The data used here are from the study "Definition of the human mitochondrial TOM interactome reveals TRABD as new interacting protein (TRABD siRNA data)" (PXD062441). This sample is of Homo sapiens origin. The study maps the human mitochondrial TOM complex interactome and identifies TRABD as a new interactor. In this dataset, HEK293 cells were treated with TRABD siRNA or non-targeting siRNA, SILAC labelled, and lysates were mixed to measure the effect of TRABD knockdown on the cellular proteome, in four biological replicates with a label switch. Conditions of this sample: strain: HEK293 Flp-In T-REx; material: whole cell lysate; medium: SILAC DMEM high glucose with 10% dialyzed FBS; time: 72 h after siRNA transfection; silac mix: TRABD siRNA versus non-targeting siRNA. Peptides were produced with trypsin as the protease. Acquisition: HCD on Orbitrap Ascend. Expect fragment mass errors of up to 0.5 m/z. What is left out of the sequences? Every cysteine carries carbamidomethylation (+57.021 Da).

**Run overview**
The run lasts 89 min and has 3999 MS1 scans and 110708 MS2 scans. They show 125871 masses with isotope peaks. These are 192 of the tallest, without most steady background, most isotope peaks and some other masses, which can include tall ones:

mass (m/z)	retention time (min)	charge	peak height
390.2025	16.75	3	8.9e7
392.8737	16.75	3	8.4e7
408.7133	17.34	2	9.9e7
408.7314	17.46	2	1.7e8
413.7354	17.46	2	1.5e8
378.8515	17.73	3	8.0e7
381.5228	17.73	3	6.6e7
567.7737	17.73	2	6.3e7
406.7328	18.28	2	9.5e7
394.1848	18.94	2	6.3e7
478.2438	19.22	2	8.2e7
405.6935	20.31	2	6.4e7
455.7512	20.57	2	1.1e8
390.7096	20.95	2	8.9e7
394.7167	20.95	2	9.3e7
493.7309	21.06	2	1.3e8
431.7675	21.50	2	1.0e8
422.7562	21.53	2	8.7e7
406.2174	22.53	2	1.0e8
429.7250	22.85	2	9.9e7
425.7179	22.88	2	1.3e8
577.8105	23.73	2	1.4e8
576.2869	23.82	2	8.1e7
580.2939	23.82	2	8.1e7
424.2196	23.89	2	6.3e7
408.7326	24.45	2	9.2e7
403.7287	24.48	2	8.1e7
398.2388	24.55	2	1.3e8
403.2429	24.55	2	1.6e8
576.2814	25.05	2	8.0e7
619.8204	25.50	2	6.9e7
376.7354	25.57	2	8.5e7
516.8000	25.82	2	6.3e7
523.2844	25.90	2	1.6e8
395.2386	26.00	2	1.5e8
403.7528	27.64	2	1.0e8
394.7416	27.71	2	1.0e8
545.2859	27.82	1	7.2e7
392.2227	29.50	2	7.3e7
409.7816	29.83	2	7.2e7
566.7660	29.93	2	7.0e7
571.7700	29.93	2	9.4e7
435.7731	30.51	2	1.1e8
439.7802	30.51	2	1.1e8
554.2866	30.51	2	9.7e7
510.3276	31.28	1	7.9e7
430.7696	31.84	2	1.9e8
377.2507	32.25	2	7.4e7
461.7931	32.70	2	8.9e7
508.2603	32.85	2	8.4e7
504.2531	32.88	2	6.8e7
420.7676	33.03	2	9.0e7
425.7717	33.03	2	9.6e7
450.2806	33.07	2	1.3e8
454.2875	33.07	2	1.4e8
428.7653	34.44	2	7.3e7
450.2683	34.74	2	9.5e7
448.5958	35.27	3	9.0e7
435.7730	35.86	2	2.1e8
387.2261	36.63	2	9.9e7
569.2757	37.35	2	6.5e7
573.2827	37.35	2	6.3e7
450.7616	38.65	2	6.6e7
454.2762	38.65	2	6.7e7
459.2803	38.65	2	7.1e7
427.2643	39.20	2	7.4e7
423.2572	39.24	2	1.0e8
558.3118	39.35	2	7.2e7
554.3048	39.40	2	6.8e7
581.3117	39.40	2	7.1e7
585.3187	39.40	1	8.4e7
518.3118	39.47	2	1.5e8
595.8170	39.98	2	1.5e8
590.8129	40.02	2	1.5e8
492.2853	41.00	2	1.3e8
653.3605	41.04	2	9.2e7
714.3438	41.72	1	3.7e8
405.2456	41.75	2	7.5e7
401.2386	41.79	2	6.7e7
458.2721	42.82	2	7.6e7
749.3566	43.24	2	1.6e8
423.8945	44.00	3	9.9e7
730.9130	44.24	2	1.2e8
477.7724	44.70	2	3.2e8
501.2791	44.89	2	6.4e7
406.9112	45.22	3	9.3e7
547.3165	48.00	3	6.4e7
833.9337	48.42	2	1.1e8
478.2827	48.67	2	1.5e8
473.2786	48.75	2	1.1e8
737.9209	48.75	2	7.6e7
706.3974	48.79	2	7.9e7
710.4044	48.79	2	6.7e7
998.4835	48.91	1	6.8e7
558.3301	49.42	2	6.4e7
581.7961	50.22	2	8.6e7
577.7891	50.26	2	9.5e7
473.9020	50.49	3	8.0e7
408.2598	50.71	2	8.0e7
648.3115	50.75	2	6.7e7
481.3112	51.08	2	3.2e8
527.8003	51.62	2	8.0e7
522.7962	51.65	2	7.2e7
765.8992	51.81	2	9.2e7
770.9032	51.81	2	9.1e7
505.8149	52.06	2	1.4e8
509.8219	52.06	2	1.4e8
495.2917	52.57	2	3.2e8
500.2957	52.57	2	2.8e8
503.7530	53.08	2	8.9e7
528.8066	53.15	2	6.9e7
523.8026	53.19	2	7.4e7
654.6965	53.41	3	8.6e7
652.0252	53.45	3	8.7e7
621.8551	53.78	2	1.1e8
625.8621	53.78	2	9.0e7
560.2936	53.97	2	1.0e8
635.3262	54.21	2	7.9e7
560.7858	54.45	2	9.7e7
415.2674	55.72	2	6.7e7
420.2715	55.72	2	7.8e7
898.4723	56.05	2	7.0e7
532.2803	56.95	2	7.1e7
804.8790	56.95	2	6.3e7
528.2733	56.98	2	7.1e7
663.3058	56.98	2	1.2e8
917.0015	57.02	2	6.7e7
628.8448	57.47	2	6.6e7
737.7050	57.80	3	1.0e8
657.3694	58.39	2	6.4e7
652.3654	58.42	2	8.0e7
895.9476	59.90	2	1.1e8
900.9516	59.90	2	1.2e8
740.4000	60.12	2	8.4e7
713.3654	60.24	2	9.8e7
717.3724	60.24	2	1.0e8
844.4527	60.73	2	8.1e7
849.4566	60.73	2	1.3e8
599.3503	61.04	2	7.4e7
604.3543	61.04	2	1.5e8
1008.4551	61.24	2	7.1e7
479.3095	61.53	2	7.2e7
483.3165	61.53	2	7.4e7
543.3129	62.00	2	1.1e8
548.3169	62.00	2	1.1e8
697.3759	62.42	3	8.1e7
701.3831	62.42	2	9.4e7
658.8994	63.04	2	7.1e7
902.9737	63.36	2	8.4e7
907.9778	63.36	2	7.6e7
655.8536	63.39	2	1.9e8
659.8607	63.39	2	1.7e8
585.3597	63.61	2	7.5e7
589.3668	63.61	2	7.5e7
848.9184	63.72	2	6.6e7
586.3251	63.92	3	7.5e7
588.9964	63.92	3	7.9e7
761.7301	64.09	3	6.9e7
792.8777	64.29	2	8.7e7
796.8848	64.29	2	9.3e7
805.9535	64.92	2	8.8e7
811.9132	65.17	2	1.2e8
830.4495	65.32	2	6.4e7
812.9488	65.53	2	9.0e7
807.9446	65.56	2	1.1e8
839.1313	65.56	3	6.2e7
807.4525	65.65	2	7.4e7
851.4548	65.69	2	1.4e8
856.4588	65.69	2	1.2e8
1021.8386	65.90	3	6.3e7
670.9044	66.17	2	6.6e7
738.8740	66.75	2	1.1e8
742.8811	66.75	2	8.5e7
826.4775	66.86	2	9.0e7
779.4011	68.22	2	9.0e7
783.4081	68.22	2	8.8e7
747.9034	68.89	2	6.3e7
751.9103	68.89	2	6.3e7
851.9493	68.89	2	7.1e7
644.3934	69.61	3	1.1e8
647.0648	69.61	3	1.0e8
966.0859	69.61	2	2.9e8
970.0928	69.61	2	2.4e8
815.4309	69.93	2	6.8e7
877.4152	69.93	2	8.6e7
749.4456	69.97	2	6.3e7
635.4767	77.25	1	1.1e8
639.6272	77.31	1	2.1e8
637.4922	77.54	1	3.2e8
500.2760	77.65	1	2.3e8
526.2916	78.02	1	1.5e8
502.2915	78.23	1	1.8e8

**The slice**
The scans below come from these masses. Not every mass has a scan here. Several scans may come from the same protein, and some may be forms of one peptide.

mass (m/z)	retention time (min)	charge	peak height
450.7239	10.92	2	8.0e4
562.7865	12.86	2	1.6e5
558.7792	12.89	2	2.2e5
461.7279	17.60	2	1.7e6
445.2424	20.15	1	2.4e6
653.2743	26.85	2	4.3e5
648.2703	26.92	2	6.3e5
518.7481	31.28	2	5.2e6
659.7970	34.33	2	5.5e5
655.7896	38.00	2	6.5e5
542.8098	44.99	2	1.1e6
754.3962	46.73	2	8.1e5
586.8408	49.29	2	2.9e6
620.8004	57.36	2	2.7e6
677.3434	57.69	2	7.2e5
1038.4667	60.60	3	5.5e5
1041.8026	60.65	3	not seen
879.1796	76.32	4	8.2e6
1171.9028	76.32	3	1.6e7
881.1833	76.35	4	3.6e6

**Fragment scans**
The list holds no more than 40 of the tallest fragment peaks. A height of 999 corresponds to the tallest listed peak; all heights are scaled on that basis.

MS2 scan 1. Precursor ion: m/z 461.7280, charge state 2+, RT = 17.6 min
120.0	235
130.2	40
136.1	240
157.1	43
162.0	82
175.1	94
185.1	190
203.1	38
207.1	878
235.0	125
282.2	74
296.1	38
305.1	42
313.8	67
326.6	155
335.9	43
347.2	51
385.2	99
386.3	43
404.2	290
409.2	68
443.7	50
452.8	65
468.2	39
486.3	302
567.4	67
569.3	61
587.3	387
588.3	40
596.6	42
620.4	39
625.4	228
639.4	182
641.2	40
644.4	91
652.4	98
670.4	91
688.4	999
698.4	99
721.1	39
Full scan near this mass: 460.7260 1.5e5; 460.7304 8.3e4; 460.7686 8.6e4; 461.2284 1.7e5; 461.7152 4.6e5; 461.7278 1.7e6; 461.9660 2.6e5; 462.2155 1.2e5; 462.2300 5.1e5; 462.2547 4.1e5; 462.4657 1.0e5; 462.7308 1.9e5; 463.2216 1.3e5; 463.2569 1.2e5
Ranking:
  YATSVSER[Label:13C(6)15N(4)] - 0.95
Identified fragments: 185.1 [y1]; 207.1 [a2]; 235.0 [b2]; 296.1 [y2-H2O]; 452.8 [p-H2O++]; 569.3 [y5-H2O]; 587.3 [y5]; 588.3 [y5 13C]; 670.4 [y6-H2O]; 688.4 [y6]

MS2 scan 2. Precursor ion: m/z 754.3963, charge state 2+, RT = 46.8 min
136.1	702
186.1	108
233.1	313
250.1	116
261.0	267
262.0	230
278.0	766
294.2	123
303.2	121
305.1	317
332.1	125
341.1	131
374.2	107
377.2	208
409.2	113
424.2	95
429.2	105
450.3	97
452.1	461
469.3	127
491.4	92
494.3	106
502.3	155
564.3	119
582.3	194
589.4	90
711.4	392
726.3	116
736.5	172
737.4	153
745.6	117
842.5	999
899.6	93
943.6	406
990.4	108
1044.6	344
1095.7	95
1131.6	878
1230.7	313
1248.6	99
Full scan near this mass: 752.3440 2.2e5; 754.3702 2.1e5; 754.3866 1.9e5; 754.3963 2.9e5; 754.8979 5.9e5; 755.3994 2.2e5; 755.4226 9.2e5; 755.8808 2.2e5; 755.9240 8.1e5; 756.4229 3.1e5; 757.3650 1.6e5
Ranking:
  YNVSTTPYLQSVK[Label:13C(6)15N(2)] - 0.99
Identified fragments: 250.1 [a2]; 261.0 [b2-NH3]; 278.0 [b2]; 341.1 [y3]; 377.2 [b3]; 469.3 [y4]; 564.3 [y5-H2O]; 582.3 [y5]; 745.6 [p-H2O++]; 842.5 [y7]; 943.6 [y8]; 1044.6 [y9]; 1131.6 [y10]; 1230.7 [y11]

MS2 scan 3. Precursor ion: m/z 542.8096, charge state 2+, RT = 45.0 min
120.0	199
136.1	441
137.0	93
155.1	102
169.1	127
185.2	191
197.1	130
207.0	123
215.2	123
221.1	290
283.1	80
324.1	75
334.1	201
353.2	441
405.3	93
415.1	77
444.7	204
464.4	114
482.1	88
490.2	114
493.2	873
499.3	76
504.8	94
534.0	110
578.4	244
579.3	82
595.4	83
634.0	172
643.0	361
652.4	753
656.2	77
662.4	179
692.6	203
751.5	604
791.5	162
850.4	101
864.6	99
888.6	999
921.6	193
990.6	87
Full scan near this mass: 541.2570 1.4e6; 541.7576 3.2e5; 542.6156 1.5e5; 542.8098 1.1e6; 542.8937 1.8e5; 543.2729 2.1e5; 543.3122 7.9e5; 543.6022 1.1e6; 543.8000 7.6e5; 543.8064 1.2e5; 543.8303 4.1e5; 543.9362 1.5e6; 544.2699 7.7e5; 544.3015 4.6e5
Ranking:
  YGLVGLEPTK[Label:13C(6)15N(2)] - 0.99
Identified fragments: 155.1 [y1]; 221.1 [b2]; 334.1 [b3]; 353.2 [y3]; 405.3 [a4]; 415.1 [b4-H2O]; 490.2 [b5]; 534.0 [p-H2O++]; 595.4 [y5]; 652.4 [y6]; 751.5 [y7]; 864.6 [y8]; 921.6 [y9]

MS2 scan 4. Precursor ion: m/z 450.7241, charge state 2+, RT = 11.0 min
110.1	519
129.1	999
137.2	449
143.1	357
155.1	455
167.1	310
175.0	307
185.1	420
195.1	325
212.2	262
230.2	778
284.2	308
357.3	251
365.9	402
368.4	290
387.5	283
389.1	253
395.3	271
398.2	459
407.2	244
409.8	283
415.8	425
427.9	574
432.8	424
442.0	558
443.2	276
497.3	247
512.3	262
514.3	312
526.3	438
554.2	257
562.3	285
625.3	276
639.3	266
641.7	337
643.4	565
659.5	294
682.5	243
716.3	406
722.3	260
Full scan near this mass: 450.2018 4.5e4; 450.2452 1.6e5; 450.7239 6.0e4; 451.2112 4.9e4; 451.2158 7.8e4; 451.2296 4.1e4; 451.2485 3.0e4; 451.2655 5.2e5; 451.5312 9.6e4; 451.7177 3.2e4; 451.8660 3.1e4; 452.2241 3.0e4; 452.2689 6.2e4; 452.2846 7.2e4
Ranking:
  QEEELPR - 0.90
Identified fragments: 175.0 [y1]; 230.2 [a2]; 442.0 [p-H2O++]; 497.3 [y4-NH3]; 514.3 [y4]; 625.3 [y5-H2O]; 643.4 [y5]

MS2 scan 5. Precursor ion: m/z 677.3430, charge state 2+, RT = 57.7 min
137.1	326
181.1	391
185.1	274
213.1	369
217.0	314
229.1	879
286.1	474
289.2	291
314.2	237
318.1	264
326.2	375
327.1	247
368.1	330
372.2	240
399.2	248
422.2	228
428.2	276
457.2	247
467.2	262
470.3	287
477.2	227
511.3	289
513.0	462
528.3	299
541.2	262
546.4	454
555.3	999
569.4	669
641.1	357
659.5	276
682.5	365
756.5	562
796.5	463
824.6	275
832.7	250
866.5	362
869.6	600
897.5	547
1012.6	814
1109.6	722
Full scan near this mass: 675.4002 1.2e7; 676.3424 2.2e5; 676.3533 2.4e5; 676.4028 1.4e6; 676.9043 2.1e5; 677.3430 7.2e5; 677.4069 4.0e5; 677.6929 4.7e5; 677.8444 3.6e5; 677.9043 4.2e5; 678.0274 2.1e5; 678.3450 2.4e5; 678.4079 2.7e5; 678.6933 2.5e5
Ranking:
  DEPDTNLVALMK[Label:13C(6)15N(2)] - 0.99
Identified fragments: 137.1 [y1-H2O]; 217.0 [a2]; 286.1 [y2]; 314.2 [a3]; 399.2 [y3]; 457.2 [b4]; 470.3 [y4]; 541.2 [b5-NH3]; 555.3 [y10++]; 569.4 [y5]; 682.5 [y6]; 796.5 [y7]; 897.5 [y8]; 1012.6 [y9]; 1109.6 [y10]

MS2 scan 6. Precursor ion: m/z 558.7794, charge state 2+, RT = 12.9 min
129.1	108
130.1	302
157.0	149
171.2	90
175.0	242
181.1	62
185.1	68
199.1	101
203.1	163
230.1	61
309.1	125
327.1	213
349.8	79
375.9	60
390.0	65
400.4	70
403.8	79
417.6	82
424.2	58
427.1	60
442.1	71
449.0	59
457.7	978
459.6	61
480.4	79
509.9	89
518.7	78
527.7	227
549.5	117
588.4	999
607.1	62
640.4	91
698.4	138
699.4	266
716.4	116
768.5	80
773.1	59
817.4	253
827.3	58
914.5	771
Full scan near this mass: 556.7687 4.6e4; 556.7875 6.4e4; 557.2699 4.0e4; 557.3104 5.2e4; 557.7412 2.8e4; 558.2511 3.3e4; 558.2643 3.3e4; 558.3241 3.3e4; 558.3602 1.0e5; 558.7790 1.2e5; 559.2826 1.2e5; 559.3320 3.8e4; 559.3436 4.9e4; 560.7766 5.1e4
Ranking:
  TTPTQPSEQK - 0.99
Identified fragments: 129.1 [y1-H2O]; 130.1 [y1-NH3]; 175.0 [a2]; 185.1 [b2-H2O]; 203.1 [b2]; 349.8 [y6-H2O++]; 400.4 [y7-H2O++]; 457.7 [y8++]; 549.5 [p-H2O++]; 588.4 [y5]; 698.4 [y6-H2O]; 699.4 [y6-NH3]; 716.4 [y6]; 817.4 [y7]; 914.5 [y8]

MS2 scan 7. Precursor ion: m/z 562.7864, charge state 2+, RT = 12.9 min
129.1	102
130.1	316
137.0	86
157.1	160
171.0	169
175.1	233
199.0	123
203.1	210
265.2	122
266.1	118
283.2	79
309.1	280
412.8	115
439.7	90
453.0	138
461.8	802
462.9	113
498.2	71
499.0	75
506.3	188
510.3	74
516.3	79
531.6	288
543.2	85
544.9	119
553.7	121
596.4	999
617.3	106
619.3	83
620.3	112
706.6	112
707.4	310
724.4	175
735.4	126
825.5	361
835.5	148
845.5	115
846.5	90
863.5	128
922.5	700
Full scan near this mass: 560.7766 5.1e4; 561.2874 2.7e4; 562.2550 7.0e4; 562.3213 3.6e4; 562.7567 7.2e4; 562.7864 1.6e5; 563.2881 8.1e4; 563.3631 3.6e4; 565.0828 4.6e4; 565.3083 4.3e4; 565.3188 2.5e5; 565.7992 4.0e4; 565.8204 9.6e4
Against scan 6, this peptide measures about 8.01 Da heavier. Recurring here: that scan's b2. Shifted by that mass, divided by the ion's charge: scan 6's y5 to 596.4, y6 to 724.4, y7 to 825.5, y8 to 922.5, y8++ to 461.8.
Ranking:
  TTPTQPSEQK[Label:13C(6)15N(2)] - 0.99
Identified fragments: 175.1 [a2]; 203.1 [b2]; 265.2 [y2-H2O]; 283.2 [y2]; 461.8 [y8++]; 553.7 [p-H2O++]; 596.4 [y5]; 724.4 [y6]; 825.5 [y7]; 922.5 [y8]

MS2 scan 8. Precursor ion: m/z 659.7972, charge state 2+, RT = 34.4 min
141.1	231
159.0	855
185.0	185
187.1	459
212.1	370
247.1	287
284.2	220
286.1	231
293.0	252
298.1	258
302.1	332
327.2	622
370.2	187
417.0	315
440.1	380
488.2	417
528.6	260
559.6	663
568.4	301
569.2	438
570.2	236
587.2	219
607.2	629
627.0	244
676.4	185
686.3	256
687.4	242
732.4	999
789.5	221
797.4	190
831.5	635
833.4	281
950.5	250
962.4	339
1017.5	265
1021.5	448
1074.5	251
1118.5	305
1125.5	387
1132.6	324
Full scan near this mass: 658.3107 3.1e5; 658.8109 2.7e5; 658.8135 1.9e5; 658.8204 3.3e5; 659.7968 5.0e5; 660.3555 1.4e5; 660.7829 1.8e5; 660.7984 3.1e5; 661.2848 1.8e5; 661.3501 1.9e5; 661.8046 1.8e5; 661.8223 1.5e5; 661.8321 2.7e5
Ranking:
  DADDAVYELDGK[Label:13C(6)15N(2)] - 0.99
Identified fragments: 159.0 [a2]; 187.1 [b2]; 212.1 [y2]; 284.2 [b3-H2O]; 302.1 [b3]; 327.2 [y3]; 417.0 [b4]; 440.1 [y4]; 488.2 [b5]; 569.2 [y5]; 587.2 [b6]; 732.4 [y6]; 831.5 [y7]; 1017.5 [y9]; 1132.6 [y10]

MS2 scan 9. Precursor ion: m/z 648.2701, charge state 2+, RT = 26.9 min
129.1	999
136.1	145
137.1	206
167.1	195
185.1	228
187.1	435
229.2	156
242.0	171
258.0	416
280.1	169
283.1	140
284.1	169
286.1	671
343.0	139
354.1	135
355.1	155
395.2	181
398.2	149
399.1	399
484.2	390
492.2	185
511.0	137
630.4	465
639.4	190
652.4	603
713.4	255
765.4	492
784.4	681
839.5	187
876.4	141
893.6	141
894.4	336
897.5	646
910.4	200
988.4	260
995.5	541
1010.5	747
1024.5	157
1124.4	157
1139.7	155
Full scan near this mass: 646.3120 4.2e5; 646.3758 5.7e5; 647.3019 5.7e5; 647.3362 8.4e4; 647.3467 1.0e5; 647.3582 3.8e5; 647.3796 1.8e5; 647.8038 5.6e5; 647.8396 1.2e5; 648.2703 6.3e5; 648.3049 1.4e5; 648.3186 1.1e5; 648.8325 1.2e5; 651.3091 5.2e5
Ranking:
  NGETELCMEGR - 0.99
Identified fragments: 283.1 [b3-H2O]; 284.1 [b3-NH3]; 492.2 [y4]; 639.4 [p-H2O++]; 652.4 [y5]; 765.4 [y6]; 876.4 [y7-H2O]; 894.4 [y7]; 995.5 [y8]; 1124.4 [y9]

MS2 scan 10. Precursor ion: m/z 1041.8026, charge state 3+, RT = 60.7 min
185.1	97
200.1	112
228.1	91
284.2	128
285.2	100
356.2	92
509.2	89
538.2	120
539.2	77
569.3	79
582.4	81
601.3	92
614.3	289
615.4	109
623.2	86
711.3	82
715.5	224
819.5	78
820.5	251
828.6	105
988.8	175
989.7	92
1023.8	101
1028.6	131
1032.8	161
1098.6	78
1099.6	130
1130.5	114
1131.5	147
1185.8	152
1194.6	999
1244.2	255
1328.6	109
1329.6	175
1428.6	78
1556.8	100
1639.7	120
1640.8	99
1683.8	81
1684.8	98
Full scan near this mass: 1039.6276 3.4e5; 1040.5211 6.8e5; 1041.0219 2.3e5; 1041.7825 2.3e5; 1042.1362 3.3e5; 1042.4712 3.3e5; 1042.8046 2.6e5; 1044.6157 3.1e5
Ranking:
  YDGSTIVPGEQGAEYQHFIQQCTDDVR[Label:13C(6)15N(4)] - 0.90
Identified fragments: 185.1 [y1]; 200.1 [y3++]; 284.2 [y2]; 988.8 [y16++]; 1130.5 [b11-NH3]; 1185.8 [y20-H2O++]; 1194.6 [y20++]; 1244.2 [y21++]; 1428.6 [y11]; 1556.8 [y12]

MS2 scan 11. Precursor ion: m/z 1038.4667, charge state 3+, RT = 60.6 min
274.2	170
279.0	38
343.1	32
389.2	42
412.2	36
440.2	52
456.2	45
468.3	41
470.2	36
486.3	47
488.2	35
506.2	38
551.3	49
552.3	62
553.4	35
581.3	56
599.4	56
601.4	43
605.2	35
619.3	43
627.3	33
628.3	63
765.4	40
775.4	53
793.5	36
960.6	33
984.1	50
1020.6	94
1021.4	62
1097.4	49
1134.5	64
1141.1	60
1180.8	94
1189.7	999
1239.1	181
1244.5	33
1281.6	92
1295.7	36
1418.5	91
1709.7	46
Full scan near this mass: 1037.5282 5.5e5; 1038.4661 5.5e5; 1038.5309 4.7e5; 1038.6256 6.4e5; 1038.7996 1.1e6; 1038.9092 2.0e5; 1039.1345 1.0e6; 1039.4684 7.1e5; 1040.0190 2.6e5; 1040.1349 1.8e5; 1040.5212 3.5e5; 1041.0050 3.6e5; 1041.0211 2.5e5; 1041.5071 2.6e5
Compared with scan 10, this peptide measures about 10.01 Da lighter. Moved by the same mass, divided by the ion's charge: scan 10's y2 to 274.2, y20++ to 1189.7, y21++ to 1239.1.
Ranking:
  YDGSTIVPGEQGAEYQHFIQQCTDDVR - 0.99
Identified fragments: 274.2 [y2]; 279.0 [b2]; 389.2 [y3]; 486.3 [y4-H2O]; 506.2 [b5-H2O]; 605.2 [y5]; 619.3 [b6-H2O]; 765.4 [y6]; 775.4 [b15-H2O++]; 793.5 [y20+++]; 1134.5 [y9]; 1141.1 [y19++]; 1180.8 [y20-H2O++ or y20-NH3++]; 1189.7 [y20++]; 1239.1 [y21++]; 1281.6 [y10]; 1295.7 [y22++]; 1418.5 [y11 or y25++]; 1709.7 [y13]

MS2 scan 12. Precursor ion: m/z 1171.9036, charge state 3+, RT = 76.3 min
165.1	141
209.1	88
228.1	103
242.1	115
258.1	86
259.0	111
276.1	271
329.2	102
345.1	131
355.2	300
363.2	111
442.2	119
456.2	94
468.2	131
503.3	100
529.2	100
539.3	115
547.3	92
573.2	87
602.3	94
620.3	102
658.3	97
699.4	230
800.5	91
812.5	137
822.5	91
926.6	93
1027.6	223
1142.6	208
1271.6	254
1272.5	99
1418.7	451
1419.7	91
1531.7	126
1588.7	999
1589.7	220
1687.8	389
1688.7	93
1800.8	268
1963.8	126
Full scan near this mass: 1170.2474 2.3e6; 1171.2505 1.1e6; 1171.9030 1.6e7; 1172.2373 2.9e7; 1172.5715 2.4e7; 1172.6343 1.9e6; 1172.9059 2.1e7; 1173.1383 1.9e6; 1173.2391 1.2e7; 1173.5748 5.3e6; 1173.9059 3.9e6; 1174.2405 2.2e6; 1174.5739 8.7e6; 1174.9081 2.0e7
Ranking:
  FQSSAVMALQEASEAYLVGLFEDTNLCAIHAK - 0.99
Identified fragments: 258.1 [b2-H2O]; 259.0 [b2-NH3]; 276.1 [b2]; 345.1 [b3-H2O]; 355.2 [y3]; 363.2 [b3]; 468.2 [y4]; 503.3 [b5-H2O]; 539.3 [y5]; 602.3 [b6-H2O]; 620.3 [b6]; 699.4 [y6]; 812.5 [y7]; 822.5 [b8]; 926.6 [y8]; 1027.6 [y9]; 1142.6 [y10]; 1271.6 [y11]; 1272.5 [y11 13C]; 1418.7 [y12]; 1419.7 [y12 13C]; 1531.7 [y13]; 1588.7 [y14]; 1589.7 [y14 13C]; 1687.8 [y15]; 1688.7 [y15 13C]; 1800.8 [y16]

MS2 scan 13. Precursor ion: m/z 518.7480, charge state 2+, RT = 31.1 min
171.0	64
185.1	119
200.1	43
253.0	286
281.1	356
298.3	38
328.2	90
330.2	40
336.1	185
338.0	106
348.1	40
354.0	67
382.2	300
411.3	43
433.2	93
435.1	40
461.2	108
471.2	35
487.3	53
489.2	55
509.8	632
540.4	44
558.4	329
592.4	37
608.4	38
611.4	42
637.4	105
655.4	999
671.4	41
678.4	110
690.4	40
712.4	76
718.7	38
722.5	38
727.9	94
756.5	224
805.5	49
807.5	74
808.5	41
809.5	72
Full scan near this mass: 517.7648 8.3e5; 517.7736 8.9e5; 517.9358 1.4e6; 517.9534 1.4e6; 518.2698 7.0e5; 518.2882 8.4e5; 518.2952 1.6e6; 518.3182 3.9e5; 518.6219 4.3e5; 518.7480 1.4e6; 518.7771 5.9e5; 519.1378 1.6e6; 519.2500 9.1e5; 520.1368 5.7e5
Ranking:
  LNPGCFYR[Label:13C(6)15N(4)] - 0.95
Identified fragments: 185.1 [y1]; 200.1 [a2]; 328.2 [y4++]; 330.2 [y2-H2O]; 382.2 [b4]; 509.8 [p-H2O++]; 637.4 [y4-H2O]; 655.4 [y4]; 671.4 [b6-H2O]; 712.4 [y5]; 809.5 [y6]

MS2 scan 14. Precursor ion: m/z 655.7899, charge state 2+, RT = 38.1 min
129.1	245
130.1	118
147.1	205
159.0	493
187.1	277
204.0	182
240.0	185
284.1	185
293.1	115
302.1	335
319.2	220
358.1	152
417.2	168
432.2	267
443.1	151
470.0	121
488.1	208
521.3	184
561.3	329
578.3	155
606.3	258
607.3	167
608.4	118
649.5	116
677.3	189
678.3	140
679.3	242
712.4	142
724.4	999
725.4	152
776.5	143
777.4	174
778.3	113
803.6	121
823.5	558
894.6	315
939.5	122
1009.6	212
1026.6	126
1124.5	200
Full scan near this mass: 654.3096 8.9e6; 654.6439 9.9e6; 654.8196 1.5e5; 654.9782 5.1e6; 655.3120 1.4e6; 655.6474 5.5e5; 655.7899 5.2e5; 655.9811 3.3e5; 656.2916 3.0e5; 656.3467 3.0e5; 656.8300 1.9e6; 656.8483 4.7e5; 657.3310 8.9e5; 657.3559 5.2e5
Relative to scan 8, this peptide measures about 8.01 Da lighter. Shared peaks include scan 8's b2, b3, b4 and b5. Moved by the same mass: that scan's y2 to 204.0, y3 to 319.2, y4 to 432.2, y5 to 561.3, y6 to 724.4.
Ranking:
  DADDAVYELDGK - 0.99
Identified fragments: 129.1 [y1-H2O]; 147.1 [y1]; 159.0 [a2]; 187.1 [b2]; 204.0 [y2]; 284.1 [b3-H2O]; 302.1 [b3]; 319.2 [y3]; 417.2 [b4]; 432.2 [y4]; 488.1 [b5]; 561.3 [y5]; 724.4 [y6]; 725.4 [y6 13C]; 823.5 [y7]; 894.6 [y8]; 1009.6 [y9]; 1124.5 [y10]

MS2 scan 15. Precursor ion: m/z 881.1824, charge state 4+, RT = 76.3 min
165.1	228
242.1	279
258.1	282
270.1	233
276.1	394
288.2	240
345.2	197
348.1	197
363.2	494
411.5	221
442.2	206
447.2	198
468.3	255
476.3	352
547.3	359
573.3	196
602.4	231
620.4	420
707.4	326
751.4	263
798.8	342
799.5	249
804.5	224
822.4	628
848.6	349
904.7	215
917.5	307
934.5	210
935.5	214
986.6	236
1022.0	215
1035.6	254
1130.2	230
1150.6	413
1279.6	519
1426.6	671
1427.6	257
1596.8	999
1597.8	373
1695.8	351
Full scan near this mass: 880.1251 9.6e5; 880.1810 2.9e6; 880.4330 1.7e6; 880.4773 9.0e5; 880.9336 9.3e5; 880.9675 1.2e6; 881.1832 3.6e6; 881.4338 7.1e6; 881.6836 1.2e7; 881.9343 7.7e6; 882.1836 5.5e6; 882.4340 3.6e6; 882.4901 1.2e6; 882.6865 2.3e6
Against scan 12, the neutral mass is about 8.01 Da heavier. Shared peaks include scan 12's b2, b6 and b8. Shifted by that mass: scan 12's y4 to 476.3, y5 to 547.3, y6 to 707.4, y8 to 934.5, y9 to 1035.6.
Ranking:
  FQSSAVMALQEASEAYLVGLFEDTNLCAIHAK[Label:13C(6)15N(2)] - 0.99
Identified fragments: 258.1 [b2-H2O]; 276.1 [b2]; 345.2 [b3-H2O or y3-H2O]; 363.2 [y3 or b3]; 476.3 [y4]; 547.3 [y5]; 602.4 [b6-H2O]; 620.4 [b6]; 707.4 [y6]; 751.4 [b7]; 798.8 [y14++]; 804.5 [b8-H2O]; 822.4 [b8]; 848.6 [b16-H2O++ or y15++]; 904.7 [y16++ or b17-H2O++]; 917.5 [y8-NH3 or b9-H2O]; 934.5 [y8]; 935.5 [b9]; 986.6 [y17++]; 1022.0 [y18++]; 1035.6 [y9]; 1130.2 [y20++]; 1150.6 [y10]; 1279.6 [y11]; 1426.6 [y12]; 1427.6 [y12 13C]; 1596.8 [y14]; 1597.8 [y14 13C]; 1695.8 [y15]

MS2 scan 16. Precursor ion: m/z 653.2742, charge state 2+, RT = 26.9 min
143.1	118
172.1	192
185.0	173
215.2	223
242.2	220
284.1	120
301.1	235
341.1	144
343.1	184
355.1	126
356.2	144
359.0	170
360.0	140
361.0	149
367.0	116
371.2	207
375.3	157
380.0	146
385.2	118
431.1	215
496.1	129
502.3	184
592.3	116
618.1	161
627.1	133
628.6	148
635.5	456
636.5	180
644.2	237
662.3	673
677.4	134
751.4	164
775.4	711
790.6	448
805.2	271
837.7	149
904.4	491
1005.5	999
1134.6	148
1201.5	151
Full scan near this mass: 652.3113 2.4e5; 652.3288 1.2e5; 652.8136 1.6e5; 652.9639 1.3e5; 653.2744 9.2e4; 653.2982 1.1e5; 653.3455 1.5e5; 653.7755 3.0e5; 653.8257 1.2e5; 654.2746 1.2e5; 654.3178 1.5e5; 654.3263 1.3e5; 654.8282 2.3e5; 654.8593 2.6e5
Compared with scan 9, the neutral mass is about 10.01 Da heavier. Moved by the same mass: that scan's y4 to 502.3, y5 to 662.3, y6 to 775.4, y7 to 904.4, y8 to 1005.5.
Ranking:
  NGETELCMEGR[Label:13C(6)15N(4)] - 0.99
Identified fragments: 172.1 [b2]; 185.0 [y1]; 242.2 [y2]; 284.1 [b3-NH3]; 301.1 [b3]; 371.2 [y3]; 385.2 [b4-NH3]; 502.3 [y4]; 662.3 [y5]; 775.4 [y6]; 904.4 [y7]; 1005.5 [y8]; 1134.6 [y9]

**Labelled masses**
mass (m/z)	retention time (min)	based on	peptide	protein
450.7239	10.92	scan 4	QEEELPR	RAB11FIP1
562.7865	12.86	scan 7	TTPTQPSEQK[Label:13C(6)15N(2)]	SCAF4
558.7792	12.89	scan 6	TTPTQPSEQK	SCAF4
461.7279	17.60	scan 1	YATSVSER[Label:13C(6)15N(4)]	RAB11FIP1
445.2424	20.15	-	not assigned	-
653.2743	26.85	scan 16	NGETELCMEGR[Label:13C(6)15N(4)]	AHSA1
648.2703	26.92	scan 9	NGETELCMEGR	AHSA1
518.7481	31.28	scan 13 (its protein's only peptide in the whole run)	LNPGCFYR[Label:13C(6)15N(4)]	FNDC3A (rests on one peptide)
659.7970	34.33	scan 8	DADDAVYELDGK[Label:13C(6)15N(2)]	SRSF5
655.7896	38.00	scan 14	DADDAVYELDGK	SRSF5
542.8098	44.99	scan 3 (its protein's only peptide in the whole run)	YGLVGLEPTK[Label:13C(6)15N(2)]	SPRYD4 (rests on one peptide)
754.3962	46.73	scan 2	YNVSTTPYLQSVK[Label:13C(6)15N(2)]	CKAP2
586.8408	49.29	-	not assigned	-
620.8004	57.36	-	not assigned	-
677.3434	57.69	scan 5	DEPDTNLVALMK[Label:13C(6)15N(2)]	AHSA1
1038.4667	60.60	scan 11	YDGSTIVPGEQGAEYQHFIQQCTDDVR	COTL1
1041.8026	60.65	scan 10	YDGSTIVPGEQGAEYQHFIQQCTDDVR[Label:13C(6)15N(4)]	COTL1
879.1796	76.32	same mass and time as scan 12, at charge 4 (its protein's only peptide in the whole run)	FQSSAVMALQEASEAYLVGLFEDTNLCAIHAK	H3C15 (rests on one peptide)
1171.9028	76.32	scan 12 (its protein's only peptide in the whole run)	FQSSAVMALQEASEAYLVGLFEDTNLCAIHAK	H3C15 (rests on one peptide)
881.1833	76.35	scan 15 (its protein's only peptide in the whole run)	FQSSAVMALQEASEAYLVGLFEDTNLCAIHAK[Label:13C(6)15N(2)]	H3C15 (rests on one peptide)

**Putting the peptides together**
- Scans 1 and 4: 2 peptides of Rab11 family-interacting protein 1 (RAB11FIP1, Q6WKZ4). These scans cover residues 52-59 and 702-708 of its 1283 residues.
- Scans 5, 9 and 16: 2 peptides of Activator of 90 kDa heat shock protein ATPase homolog 1 (AHSA1, O95433). These scans cover residues 126-137 and 295-305 of its 338 residues.